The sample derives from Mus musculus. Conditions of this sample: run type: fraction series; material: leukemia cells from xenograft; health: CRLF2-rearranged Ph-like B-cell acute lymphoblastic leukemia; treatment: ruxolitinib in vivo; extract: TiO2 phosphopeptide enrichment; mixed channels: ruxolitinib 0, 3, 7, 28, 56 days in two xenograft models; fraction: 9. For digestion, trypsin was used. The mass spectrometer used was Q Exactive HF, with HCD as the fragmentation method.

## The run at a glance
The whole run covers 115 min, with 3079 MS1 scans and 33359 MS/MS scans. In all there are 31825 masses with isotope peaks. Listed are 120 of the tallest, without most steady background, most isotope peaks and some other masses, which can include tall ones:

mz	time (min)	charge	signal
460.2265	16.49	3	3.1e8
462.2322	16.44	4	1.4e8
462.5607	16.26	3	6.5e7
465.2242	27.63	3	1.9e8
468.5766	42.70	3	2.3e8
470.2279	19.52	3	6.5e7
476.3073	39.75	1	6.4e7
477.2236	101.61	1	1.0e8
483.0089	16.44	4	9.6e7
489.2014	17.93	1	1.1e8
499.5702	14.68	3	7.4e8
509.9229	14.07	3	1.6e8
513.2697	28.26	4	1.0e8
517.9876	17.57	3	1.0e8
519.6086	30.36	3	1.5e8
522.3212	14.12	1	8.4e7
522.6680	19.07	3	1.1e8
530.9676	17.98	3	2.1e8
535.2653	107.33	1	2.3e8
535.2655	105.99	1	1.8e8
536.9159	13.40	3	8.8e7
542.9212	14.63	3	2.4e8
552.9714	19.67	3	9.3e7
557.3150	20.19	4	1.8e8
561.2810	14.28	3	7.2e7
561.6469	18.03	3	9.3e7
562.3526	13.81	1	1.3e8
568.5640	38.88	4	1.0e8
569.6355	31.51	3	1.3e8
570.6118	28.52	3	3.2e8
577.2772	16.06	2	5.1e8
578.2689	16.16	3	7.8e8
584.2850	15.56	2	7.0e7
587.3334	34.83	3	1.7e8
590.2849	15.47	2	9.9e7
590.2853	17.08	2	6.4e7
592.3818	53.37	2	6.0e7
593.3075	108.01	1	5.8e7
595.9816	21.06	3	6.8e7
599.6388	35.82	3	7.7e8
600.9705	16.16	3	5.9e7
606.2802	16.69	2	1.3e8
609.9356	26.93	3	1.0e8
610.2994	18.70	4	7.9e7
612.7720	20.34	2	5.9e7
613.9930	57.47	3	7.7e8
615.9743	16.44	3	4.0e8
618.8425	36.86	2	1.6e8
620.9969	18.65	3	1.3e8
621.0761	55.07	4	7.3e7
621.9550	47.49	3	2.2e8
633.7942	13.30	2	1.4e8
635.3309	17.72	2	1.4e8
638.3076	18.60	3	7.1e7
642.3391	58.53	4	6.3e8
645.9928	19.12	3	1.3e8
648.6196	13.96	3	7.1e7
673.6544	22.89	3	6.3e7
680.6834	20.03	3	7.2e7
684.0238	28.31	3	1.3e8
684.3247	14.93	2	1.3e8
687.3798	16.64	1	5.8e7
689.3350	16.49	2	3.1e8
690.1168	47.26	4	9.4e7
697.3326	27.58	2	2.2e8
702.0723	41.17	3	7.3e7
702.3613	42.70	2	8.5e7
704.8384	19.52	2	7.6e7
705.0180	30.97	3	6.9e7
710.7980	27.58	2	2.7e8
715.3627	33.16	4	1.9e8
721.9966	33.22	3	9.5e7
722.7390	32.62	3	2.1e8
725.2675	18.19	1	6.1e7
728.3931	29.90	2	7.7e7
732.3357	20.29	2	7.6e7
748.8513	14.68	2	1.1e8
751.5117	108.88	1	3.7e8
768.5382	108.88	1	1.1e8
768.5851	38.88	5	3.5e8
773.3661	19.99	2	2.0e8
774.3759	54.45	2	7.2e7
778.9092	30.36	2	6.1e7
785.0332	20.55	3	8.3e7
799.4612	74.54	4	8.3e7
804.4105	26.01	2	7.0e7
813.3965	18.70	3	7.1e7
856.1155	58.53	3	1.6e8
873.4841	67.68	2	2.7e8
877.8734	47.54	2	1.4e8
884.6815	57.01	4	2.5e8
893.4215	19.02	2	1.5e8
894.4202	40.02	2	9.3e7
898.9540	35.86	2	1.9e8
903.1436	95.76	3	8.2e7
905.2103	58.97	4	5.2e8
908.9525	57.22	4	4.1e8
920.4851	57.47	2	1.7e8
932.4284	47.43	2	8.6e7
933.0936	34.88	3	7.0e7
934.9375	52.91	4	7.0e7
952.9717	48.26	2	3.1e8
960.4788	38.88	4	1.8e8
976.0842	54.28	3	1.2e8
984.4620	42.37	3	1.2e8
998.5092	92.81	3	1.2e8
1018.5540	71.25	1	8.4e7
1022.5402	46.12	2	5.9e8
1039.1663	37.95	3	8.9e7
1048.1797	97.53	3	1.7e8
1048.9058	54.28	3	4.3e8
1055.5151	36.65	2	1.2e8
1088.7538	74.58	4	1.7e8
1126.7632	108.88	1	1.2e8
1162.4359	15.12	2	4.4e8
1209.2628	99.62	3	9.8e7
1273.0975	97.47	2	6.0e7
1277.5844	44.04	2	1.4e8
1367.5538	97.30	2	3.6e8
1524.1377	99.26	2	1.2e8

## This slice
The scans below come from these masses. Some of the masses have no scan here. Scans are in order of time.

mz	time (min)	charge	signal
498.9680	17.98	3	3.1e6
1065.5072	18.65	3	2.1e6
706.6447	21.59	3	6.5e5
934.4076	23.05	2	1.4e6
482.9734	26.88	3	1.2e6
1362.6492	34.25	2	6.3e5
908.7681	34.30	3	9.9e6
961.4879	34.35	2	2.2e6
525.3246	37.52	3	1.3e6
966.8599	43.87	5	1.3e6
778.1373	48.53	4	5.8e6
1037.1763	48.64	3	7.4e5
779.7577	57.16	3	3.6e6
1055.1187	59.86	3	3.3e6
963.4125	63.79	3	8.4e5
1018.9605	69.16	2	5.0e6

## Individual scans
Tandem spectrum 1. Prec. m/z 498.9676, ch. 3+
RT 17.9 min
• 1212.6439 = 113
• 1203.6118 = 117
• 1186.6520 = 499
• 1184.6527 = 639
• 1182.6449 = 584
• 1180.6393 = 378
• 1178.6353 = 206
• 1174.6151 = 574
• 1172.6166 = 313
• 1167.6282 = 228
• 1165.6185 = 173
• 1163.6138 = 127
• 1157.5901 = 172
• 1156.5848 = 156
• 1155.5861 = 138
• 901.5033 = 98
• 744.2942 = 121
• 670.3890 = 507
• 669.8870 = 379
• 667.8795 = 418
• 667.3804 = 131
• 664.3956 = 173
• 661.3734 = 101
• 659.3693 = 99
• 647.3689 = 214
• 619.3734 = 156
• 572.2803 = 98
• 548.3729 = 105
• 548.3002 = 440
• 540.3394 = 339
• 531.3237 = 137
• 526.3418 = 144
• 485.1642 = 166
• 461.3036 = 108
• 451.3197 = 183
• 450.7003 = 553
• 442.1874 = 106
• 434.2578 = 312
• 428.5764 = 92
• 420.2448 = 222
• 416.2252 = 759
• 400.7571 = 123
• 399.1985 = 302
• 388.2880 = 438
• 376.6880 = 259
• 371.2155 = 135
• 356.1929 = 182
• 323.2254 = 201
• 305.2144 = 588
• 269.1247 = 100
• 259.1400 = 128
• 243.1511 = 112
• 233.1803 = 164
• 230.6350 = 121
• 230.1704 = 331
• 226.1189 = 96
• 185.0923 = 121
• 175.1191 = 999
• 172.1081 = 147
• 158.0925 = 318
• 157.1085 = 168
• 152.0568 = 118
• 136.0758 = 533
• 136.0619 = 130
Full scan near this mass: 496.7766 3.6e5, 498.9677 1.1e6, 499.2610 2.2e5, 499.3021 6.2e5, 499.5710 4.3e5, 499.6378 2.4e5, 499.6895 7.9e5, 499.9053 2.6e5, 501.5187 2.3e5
Plausible peptides:
- (+304.21)-ENVK(+304.21)PSGR, probability 99%
Marked peaks: 157.11 = y1-H2O, 158.09 = y1-NH3, 175.12 = y1, 305.21 = cleaved tag, 399.20 = y4-NH3, 416.23 = y4, 434.26 = b1, 531.32 = y7++, 540.34 = b4++, 548.30 = b2, 619.37 = a3, 647.37 = b3

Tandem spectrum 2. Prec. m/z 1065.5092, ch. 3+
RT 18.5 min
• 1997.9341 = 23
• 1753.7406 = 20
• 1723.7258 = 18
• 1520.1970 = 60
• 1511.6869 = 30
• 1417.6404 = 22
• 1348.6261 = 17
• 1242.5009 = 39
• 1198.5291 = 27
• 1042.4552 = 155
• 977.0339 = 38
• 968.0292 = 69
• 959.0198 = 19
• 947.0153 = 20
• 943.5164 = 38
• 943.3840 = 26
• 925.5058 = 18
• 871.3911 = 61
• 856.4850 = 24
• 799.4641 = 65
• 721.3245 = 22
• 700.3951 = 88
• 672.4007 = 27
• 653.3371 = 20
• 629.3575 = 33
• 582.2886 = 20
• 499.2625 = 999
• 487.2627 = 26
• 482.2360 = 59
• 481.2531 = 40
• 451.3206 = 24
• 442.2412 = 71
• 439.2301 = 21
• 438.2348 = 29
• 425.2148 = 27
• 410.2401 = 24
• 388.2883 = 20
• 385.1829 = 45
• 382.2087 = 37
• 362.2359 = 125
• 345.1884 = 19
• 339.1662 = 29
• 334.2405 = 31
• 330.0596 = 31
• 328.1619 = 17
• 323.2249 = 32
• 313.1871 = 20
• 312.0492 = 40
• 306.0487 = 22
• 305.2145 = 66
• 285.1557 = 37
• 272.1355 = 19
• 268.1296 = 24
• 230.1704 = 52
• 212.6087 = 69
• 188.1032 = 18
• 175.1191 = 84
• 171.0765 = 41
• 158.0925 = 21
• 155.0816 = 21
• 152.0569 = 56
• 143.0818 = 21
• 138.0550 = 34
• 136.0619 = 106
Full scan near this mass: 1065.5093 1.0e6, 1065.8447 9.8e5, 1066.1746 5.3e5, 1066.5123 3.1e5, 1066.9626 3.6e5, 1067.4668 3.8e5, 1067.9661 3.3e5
Plausible peptides:
- (+304.21)-GPP(+15.99)GAVGSP(+15.99)GVNGAP(+15.99)GEAGRDGNP(+15.99)GSDGPP(+15.99)GR, probability 35%
Marked peaks: 143.08 = int. P(+15.99)G-CO, 155.08 = int. GP, 158.09 = y1-NH3, 171.08 = int. P(+15.99)G, 175.12 = y1, 268.13 = int. PP(+15.99)G, 272.14 = int. RD, 285.16 = int. GAVG, 305.21 = cleaved tag, 328.16 = y3-NH3, 334.24 = a1, 339.17 = int. PP(+15.99)GA, 345.19 = y3, 362.24 = b1, 425.21 = y4-NH3, 438.23 = int. PP(+15.99)GAV, 442.24 = y4, 482.24 = y5-NH3, 499.26 = y5, 629.36 = b4, 672.40 = a5, 700.40 = b5, 721.32 = y15++, 799.46 = b6, 856.49 = b7, 871.39 = y9, 925.51 = b8-H2O, 943.52 = b8, 1042.46 = y11, 1198.53 = y26++, 1348.63 = b27++, 1723.73 = y18-NH3

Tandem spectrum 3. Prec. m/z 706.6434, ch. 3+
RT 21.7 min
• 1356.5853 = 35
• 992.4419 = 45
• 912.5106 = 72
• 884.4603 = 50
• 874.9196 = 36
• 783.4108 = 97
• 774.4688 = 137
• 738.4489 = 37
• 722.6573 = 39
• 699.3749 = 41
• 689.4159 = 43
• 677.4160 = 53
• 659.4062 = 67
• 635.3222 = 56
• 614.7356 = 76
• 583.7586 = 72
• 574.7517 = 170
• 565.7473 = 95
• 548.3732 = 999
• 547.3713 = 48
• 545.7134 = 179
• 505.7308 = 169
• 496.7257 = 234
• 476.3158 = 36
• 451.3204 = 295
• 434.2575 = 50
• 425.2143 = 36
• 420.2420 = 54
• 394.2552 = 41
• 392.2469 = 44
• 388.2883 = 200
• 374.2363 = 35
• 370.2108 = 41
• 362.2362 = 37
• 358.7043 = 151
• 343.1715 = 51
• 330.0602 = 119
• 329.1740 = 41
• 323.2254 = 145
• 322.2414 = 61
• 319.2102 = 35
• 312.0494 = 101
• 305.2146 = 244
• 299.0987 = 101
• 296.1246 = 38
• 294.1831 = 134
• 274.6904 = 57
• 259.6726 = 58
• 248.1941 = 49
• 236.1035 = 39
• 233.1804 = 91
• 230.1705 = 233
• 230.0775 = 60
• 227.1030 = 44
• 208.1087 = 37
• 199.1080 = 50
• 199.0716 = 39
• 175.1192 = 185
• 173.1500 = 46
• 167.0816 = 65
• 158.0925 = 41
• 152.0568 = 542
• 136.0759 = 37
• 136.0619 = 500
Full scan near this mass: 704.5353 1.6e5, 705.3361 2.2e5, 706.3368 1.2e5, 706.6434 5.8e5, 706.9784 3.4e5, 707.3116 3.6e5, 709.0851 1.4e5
Plausible peptides:
- [+304.2071]-GRS[+79.9663]EC[+58.0055]DSS[+79.9663]PEPK[+304.2071], probability 65%
- [+304.2071]-GRS[+79.9663]EC[+58.0055]DS[+79.9663]SPEPK[+304.2071], probability 25%
Marked peaks (first sequence): 259.67 = b2++, 274.69 = y2++, 294.18 = b3-H3PO4++, 305.21 = cleaved tag, 343.17 = b3++, 358.70 = b4-H3PO4++, 362.24 = b1, 451.32 = y1, 496.73 = b6-H3PO4++, 545.71 = b6++, 548.37 = y2, 659.41 = y3-H2O, 677.42 = y3, 774.47 = y4, 992.44 = b6-H3PO4

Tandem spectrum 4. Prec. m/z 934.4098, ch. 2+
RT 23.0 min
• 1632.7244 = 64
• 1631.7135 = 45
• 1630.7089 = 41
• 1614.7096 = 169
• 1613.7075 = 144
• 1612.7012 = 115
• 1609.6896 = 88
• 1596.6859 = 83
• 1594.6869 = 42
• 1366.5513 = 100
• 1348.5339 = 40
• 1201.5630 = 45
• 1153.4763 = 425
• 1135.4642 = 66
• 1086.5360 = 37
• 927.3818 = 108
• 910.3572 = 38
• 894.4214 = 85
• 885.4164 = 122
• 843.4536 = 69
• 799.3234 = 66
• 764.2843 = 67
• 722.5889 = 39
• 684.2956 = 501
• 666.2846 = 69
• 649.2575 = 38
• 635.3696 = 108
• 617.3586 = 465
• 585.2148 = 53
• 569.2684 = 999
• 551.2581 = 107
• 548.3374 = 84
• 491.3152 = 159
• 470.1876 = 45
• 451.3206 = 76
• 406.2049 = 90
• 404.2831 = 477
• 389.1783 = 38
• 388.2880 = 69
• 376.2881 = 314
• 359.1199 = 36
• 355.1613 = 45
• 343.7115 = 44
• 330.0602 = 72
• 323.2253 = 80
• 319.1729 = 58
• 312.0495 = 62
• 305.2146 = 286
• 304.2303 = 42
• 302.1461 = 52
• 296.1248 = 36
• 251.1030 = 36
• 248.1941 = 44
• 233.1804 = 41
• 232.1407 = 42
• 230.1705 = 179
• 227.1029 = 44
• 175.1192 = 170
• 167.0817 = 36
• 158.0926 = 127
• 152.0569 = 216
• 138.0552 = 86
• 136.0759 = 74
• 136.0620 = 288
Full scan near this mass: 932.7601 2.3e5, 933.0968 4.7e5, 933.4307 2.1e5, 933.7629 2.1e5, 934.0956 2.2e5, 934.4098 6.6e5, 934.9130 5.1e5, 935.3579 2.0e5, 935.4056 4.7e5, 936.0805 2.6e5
Plausible peptides:
- (+304.21)-VSGS(+79.97)PEQDDYSSGR, probability 99%
Marked peaks: 136.08 = immonium Y, 158.09 = y1-NH3, 175.12 = y1, 227.10 = int. PE, 232.14 = y2, 251.10 = int. YS, 302.15 = y3-NH3, 305.21 = cleaved tag, 319.17 = y3, 355.16 = int. PEQ, 359.12 = int. QDD, 376.29 = a1, 389.18 = y4-NH3, 404.28 = b1, 406.20 = y4, 470.19 = int. PEQD, 491.32 = b2, 548.34 = b3, 551.26 = y5-H2O, 569.27 = y5, 585.21 = int. PEQDD, 617.36 = b4-H3PO4, 666.28 = y6-H2O, 684.30 = y6, 799.32 = y7, 843.45 = b6-H3PO4, 885.42 = prec-H3PO4++, 910.36 = y8-NH3, 927.38 = y8, 1086.54 = b8-H3PO4, 1135.46 = y10-H2O, 1153.48 = y10, 1201.56 = b9-H3PO4, 1366.55 = y13-H3PO4

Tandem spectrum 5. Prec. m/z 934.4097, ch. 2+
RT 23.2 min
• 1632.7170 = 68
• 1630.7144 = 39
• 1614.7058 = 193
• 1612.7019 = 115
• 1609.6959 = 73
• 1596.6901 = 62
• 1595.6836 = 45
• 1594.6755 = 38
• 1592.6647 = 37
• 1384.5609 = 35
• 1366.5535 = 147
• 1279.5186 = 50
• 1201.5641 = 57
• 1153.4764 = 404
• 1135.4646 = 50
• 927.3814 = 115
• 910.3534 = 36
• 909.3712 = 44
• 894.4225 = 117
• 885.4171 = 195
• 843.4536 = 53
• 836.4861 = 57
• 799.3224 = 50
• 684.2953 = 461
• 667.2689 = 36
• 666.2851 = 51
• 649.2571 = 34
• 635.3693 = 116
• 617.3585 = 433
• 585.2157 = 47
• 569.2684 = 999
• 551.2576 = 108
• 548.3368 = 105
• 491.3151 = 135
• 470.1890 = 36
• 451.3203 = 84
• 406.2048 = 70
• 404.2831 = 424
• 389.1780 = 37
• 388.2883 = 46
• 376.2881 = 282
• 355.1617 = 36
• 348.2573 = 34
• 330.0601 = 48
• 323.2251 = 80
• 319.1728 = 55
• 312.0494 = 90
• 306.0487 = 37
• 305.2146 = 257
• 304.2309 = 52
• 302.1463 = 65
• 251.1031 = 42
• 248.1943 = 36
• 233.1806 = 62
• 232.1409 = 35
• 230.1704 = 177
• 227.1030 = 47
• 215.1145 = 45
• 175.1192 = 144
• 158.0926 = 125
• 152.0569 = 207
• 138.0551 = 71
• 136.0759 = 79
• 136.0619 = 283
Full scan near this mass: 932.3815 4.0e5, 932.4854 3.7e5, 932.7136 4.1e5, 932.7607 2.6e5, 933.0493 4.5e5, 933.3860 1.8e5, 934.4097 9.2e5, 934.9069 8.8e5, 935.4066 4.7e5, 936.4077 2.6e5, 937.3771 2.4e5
The same precursor as scan 4 and at about the same time. Recurring here: scan 4's y2, y3, y4, y5, y6, y7, y8 and y10.
Plausible peptides:
- (+304.21)-VSGS(+79.97)PEQDDYSSGR, probability 99%
Marked peaks: 136.08 = immonium Y, 158.09 = y1-NH3, 175.12 = y1, 215.11 = y2-NH3, 227.10 = int. PE, 232.14 = y2, 251.10 = int. YS, 302.15 = y3-NH3, 305.21 = cleaved tag, 319.17 = y3, 355.16 = int. PEQ, 376.29 = a1, 389.18 = y4-NH3, 404.28 = b1, 406.20 = y4, 470.19 = int. PEQD, 491.32 = b2, 548.34 = b3, 551.26 = y5-H2O, 569.27 = y5, 585.22 = int. PEQDD, 617.36 = b4-H3PO4, 666.29 = y6-H2O, 667.27 = y6-NH3, 684.30 = y6, 799.32 = y7, 843.45 = b6-H3PO4, 885.42 = prec-H3PO4++, 909.37 = y8-H2O, 910.35 = y8-NH3, 927.38 = y8, 1135.46 = y10-H2O, 1153.48 = y10, 1201.56 = b9-H3PO4, 1279.52 = y12-H3PO4, 1366.55 = y13-H3PO4

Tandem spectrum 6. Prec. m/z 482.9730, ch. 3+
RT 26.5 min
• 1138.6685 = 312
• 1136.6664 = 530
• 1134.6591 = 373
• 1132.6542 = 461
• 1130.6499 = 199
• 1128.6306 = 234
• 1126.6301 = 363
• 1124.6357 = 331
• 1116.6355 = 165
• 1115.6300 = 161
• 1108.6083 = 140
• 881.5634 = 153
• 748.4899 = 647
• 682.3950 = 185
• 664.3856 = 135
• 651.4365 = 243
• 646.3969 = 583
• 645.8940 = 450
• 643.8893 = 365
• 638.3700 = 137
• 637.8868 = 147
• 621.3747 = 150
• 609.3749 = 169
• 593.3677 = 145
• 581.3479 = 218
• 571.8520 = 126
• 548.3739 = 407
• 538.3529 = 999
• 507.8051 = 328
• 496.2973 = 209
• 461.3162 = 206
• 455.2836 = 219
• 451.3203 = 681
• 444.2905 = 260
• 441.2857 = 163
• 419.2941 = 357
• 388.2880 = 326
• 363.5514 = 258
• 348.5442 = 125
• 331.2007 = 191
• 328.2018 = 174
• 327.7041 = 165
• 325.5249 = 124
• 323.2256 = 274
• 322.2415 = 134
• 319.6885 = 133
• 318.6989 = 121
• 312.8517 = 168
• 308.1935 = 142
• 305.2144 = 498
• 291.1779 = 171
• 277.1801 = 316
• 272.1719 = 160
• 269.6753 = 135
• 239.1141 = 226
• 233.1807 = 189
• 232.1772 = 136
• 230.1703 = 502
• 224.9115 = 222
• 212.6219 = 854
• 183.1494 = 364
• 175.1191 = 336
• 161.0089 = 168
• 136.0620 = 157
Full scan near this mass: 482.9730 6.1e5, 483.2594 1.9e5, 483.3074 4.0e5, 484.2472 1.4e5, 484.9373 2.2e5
Plausible peptides:
- (+304.21)-RHTPLSK(+304.21), probability 99%
Marked peaks: 291.18 = b2-NH3++, 305.21 = cleaved tag, 451.32 = y1, 455.28 = b5++, 461.32 = b1, 538.35 = y2, 581.35 = b2-NH3, 651.44 = y3, 682.40 = b3-NH3, 748.49 = y4

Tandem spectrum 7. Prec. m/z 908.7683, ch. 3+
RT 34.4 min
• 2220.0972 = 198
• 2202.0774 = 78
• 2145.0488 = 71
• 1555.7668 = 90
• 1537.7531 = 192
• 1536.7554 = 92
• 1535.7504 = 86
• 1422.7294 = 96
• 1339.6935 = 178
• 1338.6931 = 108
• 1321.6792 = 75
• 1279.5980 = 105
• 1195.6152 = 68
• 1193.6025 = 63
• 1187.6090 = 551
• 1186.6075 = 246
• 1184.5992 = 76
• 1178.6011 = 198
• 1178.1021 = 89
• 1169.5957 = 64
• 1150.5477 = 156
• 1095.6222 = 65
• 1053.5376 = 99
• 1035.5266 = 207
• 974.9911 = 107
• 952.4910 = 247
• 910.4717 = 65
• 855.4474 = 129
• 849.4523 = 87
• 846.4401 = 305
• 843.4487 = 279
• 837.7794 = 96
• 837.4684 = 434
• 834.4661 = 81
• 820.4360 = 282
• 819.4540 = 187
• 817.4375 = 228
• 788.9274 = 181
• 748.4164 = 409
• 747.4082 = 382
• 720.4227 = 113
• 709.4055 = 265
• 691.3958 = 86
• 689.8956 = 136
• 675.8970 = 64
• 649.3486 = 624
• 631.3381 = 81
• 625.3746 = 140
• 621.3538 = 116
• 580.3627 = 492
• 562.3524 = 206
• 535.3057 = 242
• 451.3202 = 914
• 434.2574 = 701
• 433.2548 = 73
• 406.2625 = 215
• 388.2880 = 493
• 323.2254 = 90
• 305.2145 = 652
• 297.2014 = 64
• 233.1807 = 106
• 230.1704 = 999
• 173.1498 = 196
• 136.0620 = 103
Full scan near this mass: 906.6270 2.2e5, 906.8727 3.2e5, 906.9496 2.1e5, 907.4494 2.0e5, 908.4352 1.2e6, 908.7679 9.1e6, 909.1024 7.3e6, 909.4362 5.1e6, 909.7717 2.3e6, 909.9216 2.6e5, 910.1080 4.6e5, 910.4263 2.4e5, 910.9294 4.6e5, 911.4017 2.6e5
Plausible peptides:
- (+304.21)-ETNVS(+79.97)K(+304.21)EDT(+79.97)DQEEK(+304.21), probability 99%
Marked peaks: 305.21 = cleaved tag, 406.26 = a1, 434.26 = b1, 451.32 = y1, 535.31 = b2, 562.35 = y2-H2O, 580.36 = y2, 621.35 = a3, 625.37 = b6-H3PO4++, 631.34 = b3-H2O, 649.35 = b3, 689.90 = b7-H3PO4++, 691.40 = y3-H2O, 709.41 = y3, 720.42 = a4, 747.41 = b8-H3PO4++, 748.42 = b4, 817.44 = b5-H3PO4, 819.45 = y4-H2O, 820.44 = y4-NH3, 837.47 = y4, 952.49 = y5, 1035.53 = y6-H3PO4, 1150.55 = y7-H3PO4, 1279.60 = y8-H3PO4

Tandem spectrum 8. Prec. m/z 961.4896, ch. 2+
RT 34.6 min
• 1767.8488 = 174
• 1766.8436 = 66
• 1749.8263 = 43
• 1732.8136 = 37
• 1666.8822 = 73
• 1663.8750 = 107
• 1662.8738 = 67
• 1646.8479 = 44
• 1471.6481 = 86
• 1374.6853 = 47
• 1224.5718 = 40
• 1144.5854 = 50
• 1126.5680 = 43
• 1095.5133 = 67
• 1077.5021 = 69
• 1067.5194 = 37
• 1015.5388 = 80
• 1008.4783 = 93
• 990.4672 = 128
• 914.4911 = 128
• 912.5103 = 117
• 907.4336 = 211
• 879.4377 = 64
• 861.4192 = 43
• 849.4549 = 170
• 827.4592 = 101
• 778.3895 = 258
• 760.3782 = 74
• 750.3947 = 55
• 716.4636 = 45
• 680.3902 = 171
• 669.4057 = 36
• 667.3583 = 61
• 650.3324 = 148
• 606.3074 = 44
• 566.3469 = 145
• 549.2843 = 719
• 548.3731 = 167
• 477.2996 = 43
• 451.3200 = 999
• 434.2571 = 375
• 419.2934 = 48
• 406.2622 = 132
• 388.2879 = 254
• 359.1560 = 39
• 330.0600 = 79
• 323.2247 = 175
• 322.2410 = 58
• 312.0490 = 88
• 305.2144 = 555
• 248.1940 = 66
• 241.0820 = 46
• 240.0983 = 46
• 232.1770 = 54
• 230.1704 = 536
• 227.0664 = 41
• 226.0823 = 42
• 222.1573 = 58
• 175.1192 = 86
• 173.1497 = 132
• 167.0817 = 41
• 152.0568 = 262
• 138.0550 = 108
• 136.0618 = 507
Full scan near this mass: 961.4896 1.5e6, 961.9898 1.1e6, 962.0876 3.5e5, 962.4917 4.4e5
Plausible peptides:
- (+304.21)-EDTQETSFNDK(+304.21), probability 99%
Marked peaks: 305.21 = cleaved tag, 359.16 = int. TQE, 406.26 = a1, 434.26 = b1, 451.32 = y1, 549.28 = b2, 566.35 = y2, 650.33 = b3, 680.39 = y3, 750.39 = a4, 760.38 = b4-H2O, 778.39 = b4, 827.46 = y4, 879.44 = a5, 907.43 = b5, 914.49 = y5, 990.47 = b6-H2O, 1008.48 = b6, 1015.54 = y6, 1067.52 = a7, 1077.50 = b7-H2O, 1095.51 = b7, 1126.57 = y7-H2O, 1144.59 = y7, 1224.57 = b8-H2O, 1471.65 = b10

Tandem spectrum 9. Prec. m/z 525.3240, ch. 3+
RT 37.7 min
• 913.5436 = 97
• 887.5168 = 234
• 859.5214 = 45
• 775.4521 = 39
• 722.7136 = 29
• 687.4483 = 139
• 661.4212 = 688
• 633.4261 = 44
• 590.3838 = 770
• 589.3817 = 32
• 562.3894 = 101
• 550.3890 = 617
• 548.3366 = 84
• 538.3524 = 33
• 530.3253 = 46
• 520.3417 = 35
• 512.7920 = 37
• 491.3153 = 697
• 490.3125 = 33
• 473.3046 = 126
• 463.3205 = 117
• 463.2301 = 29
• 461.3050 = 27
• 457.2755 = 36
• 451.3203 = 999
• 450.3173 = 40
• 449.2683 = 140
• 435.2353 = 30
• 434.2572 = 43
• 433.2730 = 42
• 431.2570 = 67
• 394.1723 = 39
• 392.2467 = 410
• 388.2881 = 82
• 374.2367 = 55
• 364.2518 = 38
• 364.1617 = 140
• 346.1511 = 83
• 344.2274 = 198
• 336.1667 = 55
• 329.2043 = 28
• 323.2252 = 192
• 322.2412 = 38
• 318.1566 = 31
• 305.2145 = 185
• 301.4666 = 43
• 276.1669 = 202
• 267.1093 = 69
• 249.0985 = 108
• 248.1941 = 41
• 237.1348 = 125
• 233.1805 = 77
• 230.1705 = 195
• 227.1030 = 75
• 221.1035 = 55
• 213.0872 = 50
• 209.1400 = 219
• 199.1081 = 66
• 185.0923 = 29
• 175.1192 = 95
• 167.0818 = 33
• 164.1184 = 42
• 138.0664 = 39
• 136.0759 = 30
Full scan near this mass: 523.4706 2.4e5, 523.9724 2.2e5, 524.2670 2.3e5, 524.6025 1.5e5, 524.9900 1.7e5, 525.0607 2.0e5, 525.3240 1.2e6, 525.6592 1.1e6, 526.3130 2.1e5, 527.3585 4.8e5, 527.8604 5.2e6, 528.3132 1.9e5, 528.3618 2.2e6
Plausible peptides:
- (+304.21)-SVVAPEHVK(+304.21), probability 99%
Marked peaks: 199.11 = int. PE-CO, 209.14 = int. HV-CO, 227.10 = int. PE, 237.13 = int. HV, 249.10 = int. EH-H2O, 267.11 = int. EH, 305.21 = cleaved tag, 344.23 = y3++, 346.15 = int. PEH-H2O, 364.16 = int. PEH, 364.25 = a1, 392.25 = b1, 451.32 = y1, 457.28 = y5++, 463.23 = int. PEHV, 463.32 = a2, 473.30 = b2-H2O, 491.32 = b2, 512.79 = b7++, 550.39 = y2, 562.39 = a3, 590.38 = b3, 633.43 = a4, 661.42 = b4, 687.45 = y3, 859.52 = a6, 887.52 = b6, 913.54 = y5

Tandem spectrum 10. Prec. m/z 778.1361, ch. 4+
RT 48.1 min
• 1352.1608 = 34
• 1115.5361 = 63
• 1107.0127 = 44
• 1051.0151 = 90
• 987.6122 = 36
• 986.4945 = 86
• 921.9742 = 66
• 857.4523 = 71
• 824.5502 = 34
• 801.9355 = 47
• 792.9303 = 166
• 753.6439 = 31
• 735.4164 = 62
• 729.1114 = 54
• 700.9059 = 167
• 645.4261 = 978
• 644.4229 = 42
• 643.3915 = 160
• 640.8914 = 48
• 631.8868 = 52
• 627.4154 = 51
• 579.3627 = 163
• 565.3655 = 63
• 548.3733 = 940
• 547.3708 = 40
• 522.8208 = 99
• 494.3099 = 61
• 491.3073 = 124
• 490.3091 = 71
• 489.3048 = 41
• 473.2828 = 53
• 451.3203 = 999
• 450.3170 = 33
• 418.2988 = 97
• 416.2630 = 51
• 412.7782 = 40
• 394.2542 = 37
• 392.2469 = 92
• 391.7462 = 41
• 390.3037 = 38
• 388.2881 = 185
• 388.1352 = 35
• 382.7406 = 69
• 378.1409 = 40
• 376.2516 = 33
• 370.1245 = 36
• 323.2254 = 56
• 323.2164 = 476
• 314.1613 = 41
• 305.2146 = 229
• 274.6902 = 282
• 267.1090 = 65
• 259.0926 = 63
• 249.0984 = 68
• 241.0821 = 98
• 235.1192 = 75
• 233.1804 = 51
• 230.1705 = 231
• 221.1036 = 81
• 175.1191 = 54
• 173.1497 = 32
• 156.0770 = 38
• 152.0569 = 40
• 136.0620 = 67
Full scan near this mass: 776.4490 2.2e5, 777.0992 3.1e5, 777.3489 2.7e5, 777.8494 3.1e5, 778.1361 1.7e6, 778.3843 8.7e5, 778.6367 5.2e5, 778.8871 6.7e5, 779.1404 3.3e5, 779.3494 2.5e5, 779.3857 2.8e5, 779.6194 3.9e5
Plausible peptides:
- (+304.21)-SK(+304.21)YGLQDS(+79.97)DEEEEEHPPK(+304.21), probability 99%
Marked peaks: 235.12 = int. HP, 241.08 = int. EE-H2O, 249.10 = int. EH-H2O, 259.09 = int. EE, 267.11 = int. EH, 274.69 = y2++, 305.21 = cleaved tag, 323.22 = y3++, 370.12 = int. EEE-H2O, 388.14 = int. EEE, 391.75 = y4++, 392.25 = b1, 412.78 = b2++, 451.32 = y1, 494.31 = b3++, 522.82 = b4++, 548.37 = y2, 579.36 = b5++, 627.42 = y3-H2O, 643.39 = b6++, 645.43 = y3, 700.91 = b7++, 735.42 = b8-H3PO4++, 753.64 = prec-H3PO4++++, 792.93 = b9-H3PO4++, 824.55 = b2, 857.45 = b10-H3PO4++, 921.97 = b11-H3PO4++, 986.49 = b12-H3PO4++, 987.61 = b3, 1051.02 = b13-H3PO4++, 1115.54 = b14-H3PO4++

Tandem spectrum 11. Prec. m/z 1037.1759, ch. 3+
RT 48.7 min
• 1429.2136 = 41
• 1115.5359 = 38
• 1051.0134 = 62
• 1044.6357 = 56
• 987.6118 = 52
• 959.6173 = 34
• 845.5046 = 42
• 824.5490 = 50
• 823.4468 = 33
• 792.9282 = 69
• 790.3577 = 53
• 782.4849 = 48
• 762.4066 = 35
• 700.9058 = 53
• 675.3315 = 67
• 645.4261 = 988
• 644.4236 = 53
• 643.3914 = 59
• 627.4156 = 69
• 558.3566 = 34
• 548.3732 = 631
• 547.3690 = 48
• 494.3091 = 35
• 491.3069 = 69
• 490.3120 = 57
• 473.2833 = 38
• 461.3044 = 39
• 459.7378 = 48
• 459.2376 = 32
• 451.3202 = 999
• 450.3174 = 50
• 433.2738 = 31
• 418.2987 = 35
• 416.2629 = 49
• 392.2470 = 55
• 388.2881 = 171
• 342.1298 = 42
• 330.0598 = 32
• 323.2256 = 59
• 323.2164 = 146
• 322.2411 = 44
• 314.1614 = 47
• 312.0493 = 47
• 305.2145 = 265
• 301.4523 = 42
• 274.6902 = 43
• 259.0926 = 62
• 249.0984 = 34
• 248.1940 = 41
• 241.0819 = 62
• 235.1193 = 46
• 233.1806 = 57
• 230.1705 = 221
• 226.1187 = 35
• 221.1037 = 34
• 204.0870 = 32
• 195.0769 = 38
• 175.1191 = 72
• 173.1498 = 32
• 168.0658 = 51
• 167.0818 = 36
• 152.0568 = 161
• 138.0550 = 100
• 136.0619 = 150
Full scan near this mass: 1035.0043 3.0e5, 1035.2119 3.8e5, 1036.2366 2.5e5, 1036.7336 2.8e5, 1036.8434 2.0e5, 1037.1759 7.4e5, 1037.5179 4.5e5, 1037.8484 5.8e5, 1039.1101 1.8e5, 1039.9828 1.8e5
The same neutral mass as scan 10, in a different charge state. The peaks in common include scan 10's b3++, b6++, b7++, y1, y2, y2++, y3 and y3++.
Plausible peptides:
- (+304.21)-SK(+304.21)YGLQDS(+79.97)DEEEEEHPPK(+304.21), probability 99%
Marked peaks: 235.12 = int. HP, 241.08 = int. EE-H2O, 259.09 = int. EE, 274.69 = y2++, 305.21 = cleaved tag, 323.22 = y3++, 392.25 = b1, 451.32 = y1, 494.31 = b3++, 548.37 = y2, 627.42 = y3-H2O, 643.39 = b6++, 645.43 = y3, 700.91 = b7++, 782.48 = y4, 792.93 = b9-H3PO4++, 824.55 = b2, 959.62 = a3, 987.61 = b3, 1044.64 = b4, 1051.01 = b13-H3PO4++, 1115.54 = b14-H3PO4++

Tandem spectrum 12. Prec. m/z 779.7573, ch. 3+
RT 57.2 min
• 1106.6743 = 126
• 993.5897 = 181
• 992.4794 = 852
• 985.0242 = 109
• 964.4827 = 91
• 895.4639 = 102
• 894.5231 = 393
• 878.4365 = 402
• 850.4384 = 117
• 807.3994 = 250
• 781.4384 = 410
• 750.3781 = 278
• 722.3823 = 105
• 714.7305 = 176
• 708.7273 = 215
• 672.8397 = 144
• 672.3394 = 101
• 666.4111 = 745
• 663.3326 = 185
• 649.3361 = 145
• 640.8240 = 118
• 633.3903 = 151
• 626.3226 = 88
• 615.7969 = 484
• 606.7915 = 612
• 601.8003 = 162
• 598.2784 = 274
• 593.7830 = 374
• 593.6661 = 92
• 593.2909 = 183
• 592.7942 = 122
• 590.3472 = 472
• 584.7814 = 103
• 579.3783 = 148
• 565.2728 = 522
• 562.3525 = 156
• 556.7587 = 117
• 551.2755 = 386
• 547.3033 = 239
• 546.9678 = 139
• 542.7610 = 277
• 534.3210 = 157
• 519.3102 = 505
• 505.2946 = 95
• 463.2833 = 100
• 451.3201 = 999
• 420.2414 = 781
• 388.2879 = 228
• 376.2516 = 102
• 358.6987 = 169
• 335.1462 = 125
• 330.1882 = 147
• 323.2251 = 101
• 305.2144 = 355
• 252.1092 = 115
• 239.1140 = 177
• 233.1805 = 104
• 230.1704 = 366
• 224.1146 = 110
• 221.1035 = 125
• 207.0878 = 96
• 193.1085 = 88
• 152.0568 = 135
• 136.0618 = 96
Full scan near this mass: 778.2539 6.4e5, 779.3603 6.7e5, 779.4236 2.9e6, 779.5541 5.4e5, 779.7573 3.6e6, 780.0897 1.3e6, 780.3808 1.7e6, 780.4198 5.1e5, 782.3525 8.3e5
Plausible peptides:
- [+304.2071]-DVAC[+58.0055]GANHTLVLDSQK[+304.2071], probability 90%
Marked peaks: 305.21 = cleaved tag, 420.24 = b1, 451.32 = y1, 519.31 = b2, 556.76 = b8-H2O++, 562.35 = a3, 579.38 = y2, 590.35 = b3, 666.41 = y3, 781.44 = y4, 894.52 = y5, 993.59 = y6, 1106.67 = y7

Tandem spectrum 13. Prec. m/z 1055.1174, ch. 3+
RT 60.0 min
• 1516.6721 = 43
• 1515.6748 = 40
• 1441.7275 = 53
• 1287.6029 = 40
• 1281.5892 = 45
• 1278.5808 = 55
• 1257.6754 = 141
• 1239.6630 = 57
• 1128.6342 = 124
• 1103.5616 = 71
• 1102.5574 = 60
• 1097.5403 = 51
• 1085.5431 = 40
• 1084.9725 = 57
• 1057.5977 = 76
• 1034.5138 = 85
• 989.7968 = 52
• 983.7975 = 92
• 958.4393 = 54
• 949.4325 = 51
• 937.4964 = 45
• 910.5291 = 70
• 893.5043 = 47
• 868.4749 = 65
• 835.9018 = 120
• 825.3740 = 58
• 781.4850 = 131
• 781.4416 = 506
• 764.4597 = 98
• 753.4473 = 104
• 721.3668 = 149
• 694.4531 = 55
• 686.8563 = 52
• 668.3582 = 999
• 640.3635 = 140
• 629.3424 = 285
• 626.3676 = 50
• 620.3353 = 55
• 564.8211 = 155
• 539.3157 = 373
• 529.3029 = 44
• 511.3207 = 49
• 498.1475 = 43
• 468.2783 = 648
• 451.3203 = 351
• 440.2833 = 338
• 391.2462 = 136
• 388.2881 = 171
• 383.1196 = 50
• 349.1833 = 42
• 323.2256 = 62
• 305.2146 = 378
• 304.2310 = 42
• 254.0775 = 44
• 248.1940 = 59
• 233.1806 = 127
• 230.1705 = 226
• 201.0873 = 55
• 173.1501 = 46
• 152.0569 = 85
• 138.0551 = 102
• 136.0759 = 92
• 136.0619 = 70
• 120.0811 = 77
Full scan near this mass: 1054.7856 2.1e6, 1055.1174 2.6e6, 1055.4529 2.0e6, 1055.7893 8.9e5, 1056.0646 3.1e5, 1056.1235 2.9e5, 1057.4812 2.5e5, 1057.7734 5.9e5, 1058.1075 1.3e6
Plausible peptides:
- (+304.21)-YAEISS(+79.97)DEDNDS(+79.97)DEAFESSRK(+304.21) with an M+1 precursor, probability 95%
Marked peaks: 120.08 = immonium F, 136.08 = immonium Y, 201.09 = int. AE, 305.21 = cleaved tag, 391.25 = y4++, 440.28 = a1, 451.32 = y1, 468.28 = b1, 511.32 = a2, 529.30 = y6++, 539.32 = b2, 564.82 = y7++, 620.34 = y8-H2O++, 629.34 = y8++, 640.36 = a3, 668.36 = b3, 686.86 = y9++, 694.45 = y3, 721.37 = y10-H3PO4++, 753.45 = a4, 764.46 = y4-NH3, 781.44 = b4, 781.49 = y4, 835.90 = y12-H3PO4++, 868.47 = b5, 893.50 = y5-NH3, 910.53 = y5, 937.50 = b6-H3PO4, 1057.60 = y6, 1128.63 = y7, 1239.66 = y8-H2O, 1257.68 = y8, 1441.73 = y10-H3PO4

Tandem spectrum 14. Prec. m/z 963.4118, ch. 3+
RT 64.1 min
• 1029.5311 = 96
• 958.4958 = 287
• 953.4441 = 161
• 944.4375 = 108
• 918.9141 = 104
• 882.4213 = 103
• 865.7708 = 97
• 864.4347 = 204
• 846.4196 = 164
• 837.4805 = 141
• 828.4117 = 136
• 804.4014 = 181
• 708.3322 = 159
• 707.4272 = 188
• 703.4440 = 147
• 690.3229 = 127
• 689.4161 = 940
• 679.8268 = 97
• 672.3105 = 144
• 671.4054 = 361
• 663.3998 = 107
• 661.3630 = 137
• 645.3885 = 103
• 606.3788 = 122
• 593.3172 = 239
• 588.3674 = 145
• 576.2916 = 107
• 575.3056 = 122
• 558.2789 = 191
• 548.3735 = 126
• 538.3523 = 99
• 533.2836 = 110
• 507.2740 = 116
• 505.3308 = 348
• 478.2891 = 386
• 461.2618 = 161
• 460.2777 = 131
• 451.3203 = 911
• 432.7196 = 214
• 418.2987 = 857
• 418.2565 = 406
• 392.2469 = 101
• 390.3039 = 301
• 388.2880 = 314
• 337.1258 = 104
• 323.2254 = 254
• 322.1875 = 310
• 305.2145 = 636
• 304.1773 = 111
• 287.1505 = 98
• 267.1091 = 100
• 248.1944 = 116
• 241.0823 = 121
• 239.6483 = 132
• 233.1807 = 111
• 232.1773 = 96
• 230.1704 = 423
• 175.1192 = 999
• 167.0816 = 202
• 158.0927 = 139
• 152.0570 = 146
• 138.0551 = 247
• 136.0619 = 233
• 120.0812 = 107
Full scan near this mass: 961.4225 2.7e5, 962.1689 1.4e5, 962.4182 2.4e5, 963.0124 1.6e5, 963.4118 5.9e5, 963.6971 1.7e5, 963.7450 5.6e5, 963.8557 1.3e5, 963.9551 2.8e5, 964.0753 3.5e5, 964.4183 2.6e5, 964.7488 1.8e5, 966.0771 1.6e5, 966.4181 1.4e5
Plausible peptides:
- (+304.21)-LSTT(+79.97)PS(+79.97)PT(+79.97)NSLHEDGVDDFRR, probability 45%
- (+304.21)-LSTTPS(+79.97)PT(+79.97)NS(+79.97)LHEDGVDDFRR, probability 30%
- (+304.21)-LSTT(+79.97)PS(+79.97)PTNS(+79.97)LHEDGVDDFRR, probability 10%
Marked peaks (first sequence): 120.08 = immonium F, 158.09 = y1-NH3, 175.12 = y1, 239.65 = y3++, 267.11 = int. HE, 304.18 = int. FR, 305.21 = cleaved tag, 390.30 = a1, 418.30 = b1, 432.72 = y7++, 460.28 = y3-H2O, 461.26 = y3-NH3, 478.29 = y3, 505.33 = b2, 575.31 = y4-H2O, 576.29 = y4-NH3, 588.37 = b3-H2O, 593.32 = y4, 606.38 = b3, 679.83 = y11++, 689.42 = b4-H3PO4, 846.42 = y7-H2O, 864.43 = y7

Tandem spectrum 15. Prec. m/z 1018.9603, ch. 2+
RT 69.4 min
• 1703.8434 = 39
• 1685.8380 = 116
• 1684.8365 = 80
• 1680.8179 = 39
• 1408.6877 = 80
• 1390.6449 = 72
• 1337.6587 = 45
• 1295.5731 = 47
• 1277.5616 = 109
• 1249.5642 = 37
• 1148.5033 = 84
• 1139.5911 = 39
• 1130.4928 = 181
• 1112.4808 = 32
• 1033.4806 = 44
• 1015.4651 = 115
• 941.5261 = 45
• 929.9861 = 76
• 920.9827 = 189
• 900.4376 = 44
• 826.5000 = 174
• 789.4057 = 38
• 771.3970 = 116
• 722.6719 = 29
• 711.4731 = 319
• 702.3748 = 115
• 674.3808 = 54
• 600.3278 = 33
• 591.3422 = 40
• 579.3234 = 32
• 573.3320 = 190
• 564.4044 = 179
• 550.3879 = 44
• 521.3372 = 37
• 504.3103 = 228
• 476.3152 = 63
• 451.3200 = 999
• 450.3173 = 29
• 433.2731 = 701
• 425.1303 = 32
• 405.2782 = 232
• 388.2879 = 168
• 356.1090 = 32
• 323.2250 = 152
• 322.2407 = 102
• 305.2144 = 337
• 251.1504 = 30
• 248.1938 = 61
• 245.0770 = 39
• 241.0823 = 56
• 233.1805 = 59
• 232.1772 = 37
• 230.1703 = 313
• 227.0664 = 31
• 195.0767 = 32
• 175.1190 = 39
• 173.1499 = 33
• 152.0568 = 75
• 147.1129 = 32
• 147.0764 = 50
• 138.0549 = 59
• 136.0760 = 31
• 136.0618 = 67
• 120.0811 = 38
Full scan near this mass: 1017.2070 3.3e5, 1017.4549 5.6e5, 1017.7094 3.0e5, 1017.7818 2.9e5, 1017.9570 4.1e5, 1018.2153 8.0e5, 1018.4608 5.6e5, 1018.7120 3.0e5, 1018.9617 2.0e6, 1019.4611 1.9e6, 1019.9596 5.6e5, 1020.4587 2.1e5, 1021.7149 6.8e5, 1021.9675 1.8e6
Plausible peptides:
- (+304.21)-QAS(+79.97)ES(+79.97)EDDFIK(+304.21), probability 99%
Marked peaks: 120.08 = immonium F, 227.07 = int. ED-H2O, 245.08 = int. ED, 305.21 = cleaved tag, 405.28 = a1, 433.27 = b1, 451.32 = y1, 476.32 = a2, 504.31 = b2, 564.40 = y2, 573.33 = b3-H3PO4, 702.37 = b4-H3PO4, 711.47 = y3, 826.50 = y4, 941.53 = y5, 1139.59 = y7-H3PO4

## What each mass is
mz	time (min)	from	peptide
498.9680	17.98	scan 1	(+304.21)-ENVK(+304.21)PSGR
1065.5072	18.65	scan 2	(+304.21)-GPP(+15.99)GAVGSP(+15.99)GVNGAP(+15.99)GEAGRDGNP(+15.99)GSDGPP(+15.99)GR (only a guess)
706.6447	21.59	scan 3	[+304.2071]-GRS[+79.9663]EC[+58.0055]DSS[+79.9663]PEPK[+304.2071] (site uncertain)
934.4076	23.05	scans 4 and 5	(+304.21)-VSGS(+79.97)PEQDDYSSGR
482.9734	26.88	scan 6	(+304.21)-RHTPLSK(+304.21)
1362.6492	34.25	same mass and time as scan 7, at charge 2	(+304.21)-ETNVS(+79.97)K(+304.21)EDT(+79.97)DQEEK(+304.21)
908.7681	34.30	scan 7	(+304.21)-ETNVS(+79.97)K(+304.21)EDT(+79.97)DQEEK(+304.21)
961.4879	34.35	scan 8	(+304.21)-EDTQETSFNDK(+304.21)
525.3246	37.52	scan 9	(+304.21)-SVVAPEHVK(+304.21)
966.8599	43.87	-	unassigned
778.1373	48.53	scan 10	(+304.21)-SK(+304.21)YGLQDS(+79.97)DEEEEEHPPK(+304.21)
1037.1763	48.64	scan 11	(+304.21)-SK(+304.21)YGLQDS(+79.97)DEEEEEHPPK(+304.21)
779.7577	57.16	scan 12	[+304.2071]-DVAC[+58.0055]GANHTLVLDSQK[+304.2071]
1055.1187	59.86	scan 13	(+304.21)-YAEISS(+79.97)DEDNDS(+79.97)DEAFESSRK(+304.21) with an M+1 precursor
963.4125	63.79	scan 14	(+304.21)-LSTT(+79.97)PS(+79.97)PT(+79.97)NSLHEDGVDDFRR (site uncertain)
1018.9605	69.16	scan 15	(+304.21)-QAS(+79.97)ES(+79.97)EDDFIK(+304.21)